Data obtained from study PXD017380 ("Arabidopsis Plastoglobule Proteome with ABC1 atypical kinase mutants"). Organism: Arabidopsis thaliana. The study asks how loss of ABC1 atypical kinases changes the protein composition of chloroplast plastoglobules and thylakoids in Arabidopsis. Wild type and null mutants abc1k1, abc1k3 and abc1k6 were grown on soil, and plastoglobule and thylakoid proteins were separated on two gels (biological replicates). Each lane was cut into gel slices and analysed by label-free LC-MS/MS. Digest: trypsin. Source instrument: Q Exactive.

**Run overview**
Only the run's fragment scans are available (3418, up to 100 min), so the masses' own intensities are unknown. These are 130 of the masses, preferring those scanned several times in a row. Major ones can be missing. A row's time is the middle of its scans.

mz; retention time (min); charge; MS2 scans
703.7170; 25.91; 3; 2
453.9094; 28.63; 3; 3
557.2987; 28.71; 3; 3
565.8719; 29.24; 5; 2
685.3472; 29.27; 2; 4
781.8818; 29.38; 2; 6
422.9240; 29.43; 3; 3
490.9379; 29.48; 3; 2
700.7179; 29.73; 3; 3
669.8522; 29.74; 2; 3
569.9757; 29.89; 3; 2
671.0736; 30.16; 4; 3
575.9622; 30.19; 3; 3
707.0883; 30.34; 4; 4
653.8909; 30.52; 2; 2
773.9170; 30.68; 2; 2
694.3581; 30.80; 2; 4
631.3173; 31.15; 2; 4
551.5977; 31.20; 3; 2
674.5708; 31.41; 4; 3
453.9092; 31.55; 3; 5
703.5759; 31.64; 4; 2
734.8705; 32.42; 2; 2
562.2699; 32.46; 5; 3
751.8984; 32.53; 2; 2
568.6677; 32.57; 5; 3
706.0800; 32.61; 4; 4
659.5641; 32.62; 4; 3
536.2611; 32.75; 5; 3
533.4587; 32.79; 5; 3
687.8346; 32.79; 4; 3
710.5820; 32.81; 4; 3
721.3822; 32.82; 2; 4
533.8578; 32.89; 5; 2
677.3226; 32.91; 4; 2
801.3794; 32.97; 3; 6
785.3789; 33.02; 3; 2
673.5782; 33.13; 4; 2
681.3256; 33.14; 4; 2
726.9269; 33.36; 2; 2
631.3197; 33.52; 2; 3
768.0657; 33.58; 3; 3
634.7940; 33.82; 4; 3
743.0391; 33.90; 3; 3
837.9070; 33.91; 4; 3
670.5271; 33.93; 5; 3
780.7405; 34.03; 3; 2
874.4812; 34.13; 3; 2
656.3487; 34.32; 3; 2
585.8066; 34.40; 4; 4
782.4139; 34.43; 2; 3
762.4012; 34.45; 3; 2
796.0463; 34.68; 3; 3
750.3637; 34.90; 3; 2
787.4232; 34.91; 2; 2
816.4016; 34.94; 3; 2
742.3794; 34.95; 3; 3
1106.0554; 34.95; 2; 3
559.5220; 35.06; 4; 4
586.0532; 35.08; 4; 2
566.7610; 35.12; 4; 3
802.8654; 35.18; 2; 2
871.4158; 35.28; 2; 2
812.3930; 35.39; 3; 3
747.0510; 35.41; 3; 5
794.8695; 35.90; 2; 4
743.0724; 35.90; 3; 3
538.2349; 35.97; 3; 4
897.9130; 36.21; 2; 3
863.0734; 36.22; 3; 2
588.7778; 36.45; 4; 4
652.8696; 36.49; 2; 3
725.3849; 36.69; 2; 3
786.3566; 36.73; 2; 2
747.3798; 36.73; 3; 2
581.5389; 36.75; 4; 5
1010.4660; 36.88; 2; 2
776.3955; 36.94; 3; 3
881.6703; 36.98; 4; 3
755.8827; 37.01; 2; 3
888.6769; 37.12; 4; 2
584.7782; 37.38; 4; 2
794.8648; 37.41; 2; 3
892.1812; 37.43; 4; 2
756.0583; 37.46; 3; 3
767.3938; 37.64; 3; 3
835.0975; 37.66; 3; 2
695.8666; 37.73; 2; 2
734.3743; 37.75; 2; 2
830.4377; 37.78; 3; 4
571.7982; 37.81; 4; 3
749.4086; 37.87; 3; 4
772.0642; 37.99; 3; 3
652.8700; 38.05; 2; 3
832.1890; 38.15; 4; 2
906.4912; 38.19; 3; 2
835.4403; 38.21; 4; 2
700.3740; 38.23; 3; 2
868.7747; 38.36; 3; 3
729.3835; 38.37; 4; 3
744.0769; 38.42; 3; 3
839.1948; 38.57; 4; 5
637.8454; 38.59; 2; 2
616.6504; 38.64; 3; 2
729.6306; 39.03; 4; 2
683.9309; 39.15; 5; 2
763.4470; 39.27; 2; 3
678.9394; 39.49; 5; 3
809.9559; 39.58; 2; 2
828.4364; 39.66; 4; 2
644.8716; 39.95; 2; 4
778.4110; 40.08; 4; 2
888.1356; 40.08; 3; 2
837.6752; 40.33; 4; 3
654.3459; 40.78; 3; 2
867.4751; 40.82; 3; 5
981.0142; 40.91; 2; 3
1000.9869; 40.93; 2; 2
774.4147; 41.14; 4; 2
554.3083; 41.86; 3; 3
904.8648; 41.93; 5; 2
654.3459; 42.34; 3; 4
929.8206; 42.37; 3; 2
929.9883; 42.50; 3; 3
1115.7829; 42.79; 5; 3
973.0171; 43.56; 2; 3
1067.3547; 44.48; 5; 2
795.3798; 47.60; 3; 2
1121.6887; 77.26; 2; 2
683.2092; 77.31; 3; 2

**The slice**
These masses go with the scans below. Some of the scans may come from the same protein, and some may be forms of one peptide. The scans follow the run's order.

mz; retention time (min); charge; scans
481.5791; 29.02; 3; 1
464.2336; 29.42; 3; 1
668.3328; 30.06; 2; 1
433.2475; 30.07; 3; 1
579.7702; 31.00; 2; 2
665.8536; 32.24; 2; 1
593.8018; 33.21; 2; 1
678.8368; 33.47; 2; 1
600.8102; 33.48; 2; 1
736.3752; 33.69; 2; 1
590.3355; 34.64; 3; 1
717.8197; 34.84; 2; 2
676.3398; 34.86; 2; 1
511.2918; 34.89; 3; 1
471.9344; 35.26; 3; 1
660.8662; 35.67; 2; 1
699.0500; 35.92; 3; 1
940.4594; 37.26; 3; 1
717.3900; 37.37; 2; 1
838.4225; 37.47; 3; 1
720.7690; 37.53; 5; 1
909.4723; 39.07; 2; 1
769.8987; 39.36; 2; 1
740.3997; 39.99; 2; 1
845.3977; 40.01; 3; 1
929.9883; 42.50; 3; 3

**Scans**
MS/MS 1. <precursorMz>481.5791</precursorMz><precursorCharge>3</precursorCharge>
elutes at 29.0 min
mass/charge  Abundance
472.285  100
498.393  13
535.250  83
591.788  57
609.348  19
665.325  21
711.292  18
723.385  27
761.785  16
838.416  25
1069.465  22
Leading candidate: IFLGC[+71.0371]DNHPLSR
Chance of being right: 75%
Next best: something else, 25%
Interpreted peaks: {"y(4)+": 472.285, "y(5)+": 609.348, "y(6)+": 723.385, "y(7)+": 838.416, "y(9)+": 1069.465, "y(9)++": 535.250, "y(10)++": 591.788, "y(11)++": 665.325}

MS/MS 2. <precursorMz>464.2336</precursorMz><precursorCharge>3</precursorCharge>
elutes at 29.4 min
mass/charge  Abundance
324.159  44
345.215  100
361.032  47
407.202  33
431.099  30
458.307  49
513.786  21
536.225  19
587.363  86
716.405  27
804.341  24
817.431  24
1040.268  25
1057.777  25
Leading candidate: YSPPETEEIAVR
Chance of being right: 90%
Interpreted peaks: {"y(4)+": 458.307, "y(6)+": 716.405, "y(7)+": 817.431, "b(7)+": 804.341}

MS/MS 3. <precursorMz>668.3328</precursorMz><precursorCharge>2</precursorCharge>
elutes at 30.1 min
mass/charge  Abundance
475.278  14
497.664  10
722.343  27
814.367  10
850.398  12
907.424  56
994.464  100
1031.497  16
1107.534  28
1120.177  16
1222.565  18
Leading candidate: LDISYPNSSPSR
Chance of being right: 90%
Interpreted peaks: {"y(8)+": 907.424, "y(9)+": 994.464, "y(10)+": 1107.534, "y(11)+": 1222.565}

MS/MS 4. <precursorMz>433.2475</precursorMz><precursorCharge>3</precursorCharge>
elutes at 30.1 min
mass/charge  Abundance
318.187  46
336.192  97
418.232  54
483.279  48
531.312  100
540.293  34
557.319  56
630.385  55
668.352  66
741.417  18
Leading candidate: HVVFGQVVKGLD
Chance of being right: 90%
Interpreted peaks: {"y(5)+": 531.312, "y(6)+": 630.385, "b(4)+": 483.279, "b(5)+": 540.293, "b(6)+": 668.352, "y(7)-NH3+": 741.417, "b(3)-H2O+": 318.187}

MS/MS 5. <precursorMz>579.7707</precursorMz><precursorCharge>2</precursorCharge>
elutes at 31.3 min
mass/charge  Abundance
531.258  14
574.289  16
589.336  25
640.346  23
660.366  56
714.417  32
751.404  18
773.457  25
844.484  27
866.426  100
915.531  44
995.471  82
Leading candidate: YEDFTDLQK
Chance of being right: 90%
Interpreted peaks: {"y(6)+": 751.404, "y(7)+": 866.426, "y(8)+": 995.471}

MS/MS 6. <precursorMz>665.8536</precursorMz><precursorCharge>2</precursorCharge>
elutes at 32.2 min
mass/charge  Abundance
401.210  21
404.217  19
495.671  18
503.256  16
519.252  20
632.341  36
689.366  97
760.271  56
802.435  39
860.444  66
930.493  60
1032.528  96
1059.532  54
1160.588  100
Leading candidate: SALEQISVDVNR
Chance of being right: 90%
Interpreted peaks: {"y(4)+": 503.256, "y(6)+": 689.366, "y(7)+": 802.435, "y(8)+": 930.493, "y(9)+": 1059.532, "b(4)+": 401.210}

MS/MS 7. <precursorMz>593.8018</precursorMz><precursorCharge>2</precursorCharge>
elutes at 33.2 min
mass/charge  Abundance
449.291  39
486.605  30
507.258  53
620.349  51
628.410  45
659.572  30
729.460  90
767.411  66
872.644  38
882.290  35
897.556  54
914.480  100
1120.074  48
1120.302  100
Leading candidate: GSQFFIC[+57.0215]TVK
Chance of being right: 90%
Interpreted peaks: {"y(4)+": 507.258, "y(5)+": 620.349, "y(6)+": 767.411, "y(7)+": 914.480}

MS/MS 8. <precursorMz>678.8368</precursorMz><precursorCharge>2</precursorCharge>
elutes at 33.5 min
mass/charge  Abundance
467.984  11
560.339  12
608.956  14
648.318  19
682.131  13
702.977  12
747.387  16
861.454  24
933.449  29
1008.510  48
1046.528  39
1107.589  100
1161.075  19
Leading candidate: FYLGEVGNGAAMK
Chance of being right: 90%
Interpreted peaks: {"y(7)+": 648.318, "y(8)+": 747.387, "y(10)+": 933.449, "y(11)+": 1046.528}

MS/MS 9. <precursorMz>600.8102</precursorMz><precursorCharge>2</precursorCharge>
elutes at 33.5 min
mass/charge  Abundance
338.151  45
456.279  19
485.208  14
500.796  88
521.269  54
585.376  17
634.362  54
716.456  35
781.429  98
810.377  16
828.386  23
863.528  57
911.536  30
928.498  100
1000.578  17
Leading candidate: GSQFFIC[+57.0215]TIK
Chance of being right: 90%
Interpreted peaks: {"y(4)+": 521.269, "y(5)+": 634.362, "y(6)+": 781.429, "y(7)+": 928.498}

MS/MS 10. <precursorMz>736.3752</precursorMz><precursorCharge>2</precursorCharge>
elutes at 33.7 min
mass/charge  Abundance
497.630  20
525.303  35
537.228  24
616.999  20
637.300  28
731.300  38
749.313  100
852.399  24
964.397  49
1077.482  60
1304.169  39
Leading candidate: VVPVLSQPDDGW[+31.9898]K
Chance of being right: 40%
Next best: something else, 60%
Interpreted peaks: {"y(4)+": 537.228, "y(6)+": 749.313, "y(8)+": 964.397, "y(9)+": 1077.482, "y(11)++": 637.300, "y(6)-H2O+": 731.300, "internal-PVLSQ": 525.303}

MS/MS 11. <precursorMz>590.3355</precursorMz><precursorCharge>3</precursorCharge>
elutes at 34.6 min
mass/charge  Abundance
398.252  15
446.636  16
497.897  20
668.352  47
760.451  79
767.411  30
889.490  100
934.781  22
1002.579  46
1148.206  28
Leading candidate: HVVFGQVIEGMK[+57.0215]LVR
Chance of being right: 35%
Next best: something else, 65%
Interpreted peaks: {"y(6)+": 760.451, "y(7)+": 889.490, "y(8)+": 1002.579, "b(6)+": 668.352}

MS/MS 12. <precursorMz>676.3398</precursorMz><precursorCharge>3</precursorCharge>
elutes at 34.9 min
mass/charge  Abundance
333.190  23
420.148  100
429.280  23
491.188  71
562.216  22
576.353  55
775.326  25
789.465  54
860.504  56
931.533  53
Leading candidate: AM[+15.9949]YQARETEAAMKLLER
Chance of being right: 60%
Next best: something else, 40%
Interpreted peaks: {"y(6)+": 789.465, "y(7)+": 860.504, "y(8)+": 931.533}

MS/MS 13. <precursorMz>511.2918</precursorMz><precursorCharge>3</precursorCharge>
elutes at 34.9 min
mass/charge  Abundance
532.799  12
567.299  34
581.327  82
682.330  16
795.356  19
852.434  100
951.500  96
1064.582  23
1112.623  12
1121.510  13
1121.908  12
Leading candidate: SLGIPLVGLDTH[+57.0215]PR
Chance of being right: 35%
Next best: something else, 65%
Interpreted peaks: {"y(4)+": 567.299, "y(5)+": 682.330, "y(7)+": 852.434, "y(8)+": 951.500, "y(9)+": 1064.582, "y(9)++": 532.799, "y(10)++": 581.327}

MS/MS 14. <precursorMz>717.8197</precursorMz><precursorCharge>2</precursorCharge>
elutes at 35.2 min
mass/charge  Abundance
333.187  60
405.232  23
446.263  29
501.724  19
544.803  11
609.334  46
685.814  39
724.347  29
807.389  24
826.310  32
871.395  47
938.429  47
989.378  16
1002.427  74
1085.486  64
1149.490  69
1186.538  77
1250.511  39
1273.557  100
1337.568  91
Leading candidate: PSTFMM[+15.9949]DYLADK
Chance of being right: 95%
Interpreted peaks: {"y(4)+": 446.263, "y(5)+": 609.334, "y(6)+": 724.347, "y(7)+": 871.395, "y(8)+": 1002.427, "y(8)++": 501.724, "y(9)+": 1149.490, "y(11)+": 1337.568, "b(7)+": 826.310, "b(8)+": 989.378, "y(7)-CH4SO+": 807.389, "y(8)-CH4SO+": 938.429}

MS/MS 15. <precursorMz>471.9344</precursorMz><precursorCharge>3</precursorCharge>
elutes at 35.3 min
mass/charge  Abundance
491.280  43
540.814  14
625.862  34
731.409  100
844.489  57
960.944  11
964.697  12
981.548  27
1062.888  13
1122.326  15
Leading candidate: YGLVHISAGDLLR
Chance of being right: 90%
Interpreted peaks: {"y(7)+": 731.409, "y(8)+": 844.489, "y(9)+": 981.548, "y(9)++": 491.280, "y(10)++": 540.814, "y(12)++": 625.862}

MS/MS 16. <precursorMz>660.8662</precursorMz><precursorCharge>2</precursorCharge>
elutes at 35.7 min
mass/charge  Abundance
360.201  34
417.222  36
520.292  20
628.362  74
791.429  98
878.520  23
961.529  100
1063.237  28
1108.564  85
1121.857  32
Leading candidate: none found

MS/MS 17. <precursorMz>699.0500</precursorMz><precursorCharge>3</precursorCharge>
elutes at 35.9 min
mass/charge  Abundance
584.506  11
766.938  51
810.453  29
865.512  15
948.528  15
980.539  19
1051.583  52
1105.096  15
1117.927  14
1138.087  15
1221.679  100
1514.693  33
Leading candidate: SLSTSSPTLGLADTFTQLKK
Chance of being right: 90%
Interpreted peaks: {"y(7)+": 865.512, "y(8)+": 980.539, "y(9)+": 1051.583, "y(11)+": 1221.679, "y(14)++": 766.938, "y(15)++": 810.453}

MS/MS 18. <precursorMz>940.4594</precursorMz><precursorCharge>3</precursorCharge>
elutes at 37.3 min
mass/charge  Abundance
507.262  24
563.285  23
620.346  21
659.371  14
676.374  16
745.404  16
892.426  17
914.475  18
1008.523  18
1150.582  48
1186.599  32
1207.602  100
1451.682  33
Against scan 7, this peptide measures about 1632.77 Da heavier. Shared peaks include that scan's y(4)+, y(5)+ and y(7)+.
Leading candidate: HTGPGILSMANAGPNTNGSQFFIC[+57.0215]TVK
Chance of being right: 90%
Interpreted peaks: {"y(4)+": 507.262, "y(5)+": 620.346, "y(7)+": 914.475, "y(10)+": 1186.599, "b(6)+": 563.285, "b(7)+": 676.374, "b(12)+": 1150.582, "b(13)+": 1207.602, "b(8)-H2O+": 745.404}

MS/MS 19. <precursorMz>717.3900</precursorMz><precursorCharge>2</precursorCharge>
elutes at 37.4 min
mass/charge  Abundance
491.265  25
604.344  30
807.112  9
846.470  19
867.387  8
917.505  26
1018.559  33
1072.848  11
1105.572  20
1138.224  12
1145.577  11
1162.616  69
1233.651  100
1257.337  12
Leading candidate: SIAGSTAEILC[+71.0371]GLK
Chance of being right: 70%
Next best: something else, 30%
Interpreted peaks: {"y(4)+": 491.265, "y(5)+": 604.344, "y(7)+": 846.470, "y(8)+": 917.505, "y(9)+": 1018.559, "y(10)+": 1105.572, "y(11)+": 1162.616, "y(12)+": 1233.651, "y(11)-NH3+": 1145.577}

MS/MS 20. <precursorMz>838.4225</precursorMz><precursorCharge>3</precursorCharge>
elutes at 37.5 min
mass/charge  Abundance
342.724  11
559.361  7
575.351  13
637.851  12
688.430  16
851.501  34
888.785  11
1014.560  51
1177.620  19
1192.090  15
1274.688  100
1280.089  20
Leading candidate: MHQEAETIWIPELARLMSETK
Chance of being right: 60%
Next best: something else, 40%
Interpreted peaks: {"y(10)+": 1177.620, "y(11)+": 1274.688, "y(11)++": 637.851}

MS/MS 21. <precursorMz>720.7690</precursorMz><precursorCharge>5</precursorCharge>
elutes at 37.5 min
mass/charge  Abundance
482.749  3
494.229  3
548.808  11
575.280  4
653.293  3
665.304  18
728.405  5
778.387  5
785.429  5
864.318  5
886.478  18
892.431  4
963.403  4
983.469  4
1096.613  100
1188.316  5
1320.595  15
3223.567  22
Leading candidate: HAGDLGNINANADGVAETTIVDNQIPLTGPNSVVGR
Chance of being right: 90%
Interpreted peaks: {"y(7)+": 728.405, "y(8)+": 785.429, "y(9)+": 886.478, "y(11)+": 1096.613, "y(11)++": 548.808, "b(7)+": 665.304, "b(8)+": 778.387, "b(9)+": 892.431, "b(14)+": 1320.595}

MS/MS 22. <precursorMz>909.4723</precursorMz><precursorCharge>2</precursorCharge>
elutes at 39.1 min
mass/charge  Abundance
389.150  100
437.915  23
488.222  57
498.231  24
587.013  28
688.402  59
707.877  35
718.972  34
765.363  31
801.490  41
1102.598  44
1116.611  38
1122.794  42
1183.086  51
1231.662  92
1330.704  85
Leading candidate: DC[+57.0215]LVVEDSVIGLQAATK
Chance of being right: 90%
Interpreted peaks: {"y(7)+": 688.402, "y(8)+": 801.490, "y(11)+": 1102.598, "y(12)+": 1231.662, "y(13)+": 1330.704, "b(3)+": 389.150, "b(4)+": 488.222}

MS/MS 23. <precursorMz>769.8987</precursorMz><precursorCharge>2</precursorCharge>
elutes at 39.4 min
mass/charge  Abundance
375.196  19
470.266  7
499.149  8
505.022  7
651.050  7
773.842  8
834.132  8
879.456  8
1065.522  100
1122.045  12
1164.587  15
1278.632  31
Leading candidate: FLNVSSNTLDFPGK
Chance of being right: 60%
Next best: something else, 40%
Interpreted peaks: {"y(10)+": 1065.522, "y(11)+": 1164.587, "y(12)+": 1278.632, "b(3)+": 375.196}

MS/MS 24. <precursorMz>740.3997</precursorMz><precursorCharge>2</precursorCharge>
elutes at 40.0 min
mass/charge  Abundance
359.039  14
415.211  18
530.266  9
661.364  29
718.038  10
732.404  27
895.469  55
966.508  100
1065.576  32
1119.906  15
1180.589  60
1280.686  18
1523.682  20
Leading candidate: SLVDVAYAPFIER
Chance of being right: 99%
Interpreted peaks: {"y(5)+": 661.364, "y(6)+": 732.404, "y(7)+": 895.469, "y(8)+": 966.508, "y(9)+": 1065.576, "y(10)+": 1180.589, "b(4)+": 415.211}

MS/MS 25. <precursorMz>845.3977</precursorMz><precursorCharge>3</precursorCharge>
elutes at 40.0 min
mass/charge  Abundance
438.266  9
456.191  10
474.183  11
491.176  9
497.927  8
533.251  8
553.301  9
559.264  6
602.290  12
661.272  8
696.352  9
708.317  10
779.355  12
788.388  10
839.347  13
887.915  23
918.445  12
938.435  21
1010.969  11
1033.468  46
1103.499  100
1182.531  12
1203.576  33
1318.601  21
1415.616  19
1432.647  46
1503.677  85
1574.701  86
Leading candidate: GIDDIM[+15.9949]VSLAANDGIDW[+31.9898]FDYKK
Chance of being right: 85%
Next best: something else, 15%
Interpreted peaks: {"y(3)+": 438.266, "y(4)+": 553.301, "y(6)+": 918.445, "y(7)+": 1033.468, "y(9)+": 1203.576, "y(9)++": 602.290, "y(10)+": 1318.601, "y(11)+": 1432.647, "y(12)+": 1503.677, "y(13)+": 1574.701, "y(15)++": 887.915, "y(17)++": 1010.969, "y(20)++": 1182.531, "y(11)-NH3+": 1415.616, "y(11)-NH3++": 708.317, "y(13)-NH3++": 779.355}

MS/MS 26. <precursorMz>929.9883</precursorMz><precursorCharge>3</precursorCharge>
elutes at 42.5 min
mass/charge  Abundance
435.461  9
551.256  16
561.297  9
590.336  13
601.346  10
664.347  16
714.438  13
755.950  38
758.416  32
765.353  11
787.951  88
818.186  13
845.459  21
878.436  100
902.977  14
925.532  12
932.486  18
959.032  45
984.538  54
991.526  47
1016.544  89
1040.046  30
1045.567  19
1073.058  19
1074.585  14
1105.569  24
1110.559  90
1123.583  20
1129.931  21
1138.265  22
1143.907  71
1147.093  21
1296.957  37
Leading candidate: no peptide assigned

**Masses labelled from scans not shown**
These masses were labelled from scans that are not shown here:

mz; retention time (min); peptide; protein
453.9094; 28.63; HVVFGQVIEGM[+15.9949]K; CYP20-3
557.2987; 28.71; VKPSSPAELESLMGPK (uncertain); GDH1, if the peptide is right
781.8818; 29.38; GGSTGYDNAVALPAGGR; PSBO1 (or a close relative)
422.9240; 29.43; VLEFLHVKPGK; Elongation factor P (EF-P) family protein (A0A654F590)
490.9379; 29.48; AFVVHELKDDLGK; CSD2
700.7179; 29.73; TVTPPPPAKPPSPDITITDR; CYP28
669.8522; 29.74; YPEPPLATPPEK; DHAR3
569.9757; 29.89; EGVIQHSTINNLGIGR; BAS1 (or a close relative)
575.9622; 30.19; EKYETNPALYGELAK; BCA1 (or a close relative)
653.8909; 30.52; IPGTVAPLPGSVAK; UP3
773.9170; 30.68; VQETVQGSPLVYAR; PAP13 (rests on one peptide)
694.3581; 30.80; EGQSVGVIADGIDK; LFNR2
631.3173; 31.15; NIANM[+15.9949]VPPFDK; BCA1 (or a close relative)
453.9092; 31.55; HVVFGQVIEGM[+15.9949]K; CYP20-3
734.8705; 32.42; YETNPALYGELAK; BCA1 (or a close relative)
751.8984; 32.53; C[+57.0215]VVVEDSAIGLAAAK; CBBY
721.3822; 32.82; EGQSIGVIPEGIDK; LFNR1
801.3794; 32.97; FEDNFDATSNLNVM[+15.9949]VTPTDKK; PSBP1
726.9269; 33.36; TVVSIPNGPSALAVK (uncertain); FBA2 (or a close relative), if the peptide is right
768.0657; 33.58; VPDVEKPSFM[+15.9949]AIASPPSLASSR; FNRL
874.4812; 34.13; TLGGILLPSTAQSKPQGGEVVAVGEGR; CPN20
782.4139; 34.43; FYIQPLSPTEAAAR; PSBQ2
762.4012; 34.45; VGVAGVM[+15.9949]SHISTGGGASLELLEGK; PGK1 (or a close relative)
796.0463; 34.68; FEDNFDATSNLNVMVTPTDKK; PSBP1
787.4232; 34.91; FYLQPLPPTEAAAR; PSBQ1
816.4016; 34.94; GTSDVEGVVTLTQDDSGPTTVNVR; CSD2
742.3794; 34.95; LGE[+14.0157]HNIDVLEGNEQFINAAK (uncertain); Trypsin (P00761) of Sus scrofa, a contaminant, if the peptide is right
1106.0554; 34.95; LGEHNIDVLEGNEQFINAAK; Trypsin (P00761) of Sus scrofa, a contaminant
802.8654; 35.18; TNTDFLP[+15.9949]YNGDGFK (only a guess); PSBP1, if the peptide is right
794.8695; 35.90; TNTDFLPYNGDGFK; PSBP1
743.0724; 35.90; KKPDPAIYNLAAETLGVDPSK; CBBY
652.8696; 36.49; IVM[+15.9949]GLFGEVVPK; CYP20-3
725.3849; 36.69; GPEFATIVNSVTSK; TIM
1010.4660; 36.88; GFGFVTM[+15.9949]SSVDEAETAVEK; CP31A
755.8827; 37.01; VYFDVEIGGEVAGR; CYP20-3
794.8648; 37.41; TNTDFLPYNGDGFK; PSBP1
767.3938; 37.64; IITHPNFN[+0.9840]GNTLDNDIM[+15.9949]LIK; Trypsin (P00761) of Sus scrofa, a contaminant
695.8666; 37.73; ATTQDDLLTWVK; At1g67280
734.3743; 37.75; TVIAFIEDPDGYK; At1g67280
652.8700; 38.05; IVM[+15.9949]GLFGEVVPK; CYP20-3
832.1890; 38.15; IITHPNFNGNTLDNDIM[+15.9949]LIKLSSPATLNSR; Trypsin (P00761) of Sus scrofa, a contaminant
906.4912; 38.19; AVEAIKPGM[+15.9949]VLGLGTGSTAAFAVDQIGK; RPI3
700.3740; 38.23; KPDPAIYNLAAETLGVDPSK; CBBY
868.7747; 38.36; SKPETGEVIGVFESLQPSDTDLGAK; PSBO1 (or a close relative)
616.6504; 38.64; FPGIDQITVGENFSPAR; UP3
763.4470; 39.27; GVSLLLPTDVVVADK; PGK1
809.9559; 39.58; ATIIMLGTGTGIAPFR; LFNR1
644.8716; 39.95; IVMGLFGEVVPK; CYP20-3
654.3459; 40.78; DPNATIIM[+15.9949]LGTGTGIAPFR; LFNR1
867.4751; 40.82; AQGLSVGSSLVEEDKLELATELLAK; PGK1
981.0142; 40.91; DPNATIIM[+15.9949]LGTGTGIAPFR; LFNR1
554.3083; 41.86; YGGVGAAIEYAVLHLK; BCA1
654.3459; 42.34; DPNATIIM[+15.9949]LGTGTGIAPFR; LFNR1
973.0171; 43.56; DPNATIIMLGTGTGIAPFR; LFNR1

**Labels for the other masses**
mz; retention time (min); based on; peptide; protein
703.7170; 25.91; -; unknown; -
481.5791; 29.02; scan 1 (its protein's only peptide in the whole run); IFLGC[+71.0371]DNHPLSR (uncertain); hypothetical protein (A0A7G2EFF7), if the peptide is right (rests on one peptide)
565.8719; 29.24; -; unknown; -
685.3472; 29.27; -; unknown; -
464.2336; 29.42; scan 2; YSPPETEEIAVR; At5g47840
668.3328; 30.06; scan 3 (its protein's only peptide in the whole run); LDISYPNSSPSR; hypothetical protein (A0A178W4N6) (rests on one peptide)
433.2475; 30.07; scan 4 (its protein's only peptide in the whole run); HVVFGQVVKGLD; CYP18-4 (rests on one peptide)
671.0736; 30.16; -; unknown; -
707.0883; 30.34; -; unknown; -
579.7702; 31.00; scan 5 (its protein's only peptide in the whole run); YEDFTDLQK; hypothetical protein (A0A7G2FBS9) (rests on one peptide)
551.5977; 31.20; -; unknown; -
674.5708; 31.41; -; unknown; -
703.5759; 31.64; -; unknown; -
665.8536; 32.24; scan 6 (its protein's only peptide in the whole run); SALEQISVDVNR; F14L17.7 protein (Q9M9T1) (rests on one peptide)
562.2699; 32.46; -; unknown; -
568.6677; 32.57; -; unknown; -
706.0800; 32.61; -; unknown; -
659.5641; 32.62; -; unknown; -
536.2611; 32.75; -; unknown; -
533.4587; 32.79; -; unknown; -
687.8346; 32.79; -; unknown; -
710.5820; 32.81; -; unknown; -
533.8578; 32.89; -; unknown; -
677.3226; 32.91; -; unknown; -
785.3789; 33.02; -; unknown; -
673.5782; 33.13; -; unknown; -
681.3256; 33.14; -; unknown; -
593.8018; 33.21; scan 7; GSQFFIC[+57.0215]TVK; CYP20-3 (or a close relative)
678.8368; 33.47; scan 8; FYLGEVGNGAAMK; GLYR2
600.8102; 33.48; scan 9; GSQFFIC[+57.0215]TIK; PNSL5
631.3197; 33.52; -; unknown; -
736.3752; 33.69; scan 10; VVPVLSQPDDGW[+31.9898]K (only a guess); FNRL, if the peptide is right
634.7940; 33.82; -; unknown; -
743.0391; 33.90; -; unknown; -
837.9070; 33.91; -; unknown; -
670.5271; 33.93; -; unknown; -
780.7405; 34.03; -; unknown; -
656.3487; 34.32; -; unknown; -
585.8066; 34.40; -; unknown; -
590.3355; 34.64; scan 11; HVVFGQVIEGMK[+57.0215]LVR (only a guess); CYP20-3, if the peptide is right
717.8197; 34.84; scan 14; PSTFMM[+15.9949]DYLADK; PGLP1B (or a close relative)
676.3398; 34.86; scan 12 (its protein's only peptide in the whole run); AM[+15.9949]YQARETEAAMKLLER (uncertain); At1g26460, if the peptide is right (rests on one peptide)
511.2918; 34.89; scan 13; SLGIPLVGLDTH[+57.0215]PR (only a guess); RPI3, if the peptide is right
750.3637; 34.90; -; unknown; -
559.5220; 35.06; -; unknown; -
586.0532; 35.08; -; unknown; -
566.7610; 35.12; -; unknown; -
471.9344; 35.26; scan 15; YGLVHISAGDLLR; At5g47840
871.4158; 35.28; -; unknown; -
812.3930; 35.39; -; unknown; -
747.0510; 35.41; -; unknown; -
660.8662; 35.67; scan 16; unknown; -
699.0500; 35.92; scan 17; SLSTSSPTLGLADTFTQLKK; TSA1
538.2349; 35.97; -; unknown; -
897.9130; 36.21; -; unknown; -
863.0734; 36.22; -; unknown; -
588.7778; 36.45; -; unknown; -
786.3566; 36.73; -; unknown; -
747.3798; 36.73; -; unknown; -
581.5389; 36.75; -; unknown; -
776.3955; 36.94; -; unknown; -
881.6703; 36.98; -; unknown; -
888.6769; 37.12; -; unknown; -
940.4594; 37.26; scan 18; HTGPGILSMANAGPNTNGSQFFIC[+57.0215]TVK; CYP20-3
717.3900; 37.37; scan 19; SIAGSTAEILC[+71.0371]GLK (uncertain); FNRL, if the peptide is right
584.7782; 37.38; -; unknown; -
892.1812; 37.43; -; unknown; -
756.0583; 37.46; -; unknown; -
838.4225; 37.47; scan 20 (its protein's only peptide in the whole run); MHQEAETIWIPELARLMSETK (uncertain); At5g11330 (Q9LFM4), if the peptide is right (rests on one peptide)
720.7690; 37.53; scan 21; HAGDLGNINANADGVAETTIVDNQIPLTGPNSVVGR; CSD2
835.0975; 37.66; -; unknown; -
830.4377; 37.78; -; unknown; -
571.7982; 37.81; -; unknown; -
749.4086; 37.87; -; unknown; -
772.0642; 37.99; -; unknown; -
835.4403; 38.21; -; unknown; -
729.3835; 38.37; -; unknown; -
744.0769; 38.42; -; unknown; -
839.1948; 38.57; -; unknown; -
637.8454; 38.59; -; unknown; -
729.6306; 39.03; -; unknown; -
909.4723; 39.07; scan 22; DC[+57.0215]LVVEDSVIGLQAATK; At4g39970
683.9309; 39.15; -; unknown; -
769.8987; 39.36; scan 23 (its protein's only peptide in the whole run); FLNVSSNTLDFPGK (uncertain); BRI1, if the peptide is right (rests on one peptide)
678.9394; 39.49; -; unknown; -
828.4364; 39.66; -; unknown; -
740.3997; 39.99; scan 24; SLVDVAYAPFIER; GSTL2
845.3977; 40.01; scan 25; GIDDIM[+15.9949]VSLAANDGIDW[+31.9898]FDYKK; LFNR2
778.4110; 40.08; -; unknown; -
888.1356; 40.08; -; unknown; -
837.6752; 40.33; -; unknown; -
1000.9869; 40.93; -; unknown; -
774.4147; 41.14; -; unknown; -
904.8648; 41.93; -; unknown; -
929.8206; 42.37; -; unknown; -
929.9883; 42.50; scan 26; unknown; -
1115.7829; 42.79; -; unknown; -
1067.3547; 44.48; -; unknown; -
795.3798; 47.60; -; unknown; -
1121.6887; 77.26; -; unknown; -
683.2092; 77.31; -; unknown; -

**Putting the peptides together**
- Scans 2 and 15: 2 peptides of Adenylate kinase 2, chloroplastic (At5g47840, Q9FIJ7). These scans cover residues 88-100 and 202-213 of its 283 residues.
- Scans 7 and 18: 2 peptides of Peptidyl-prolyl cis-trans isomerase CYP20-3, chloroplastic (CYP20-3, P34791). These scans cover residues 183-209 of its 260 residues. 1 of the peptides could also come from a close relative. Scan 11 may belong here too.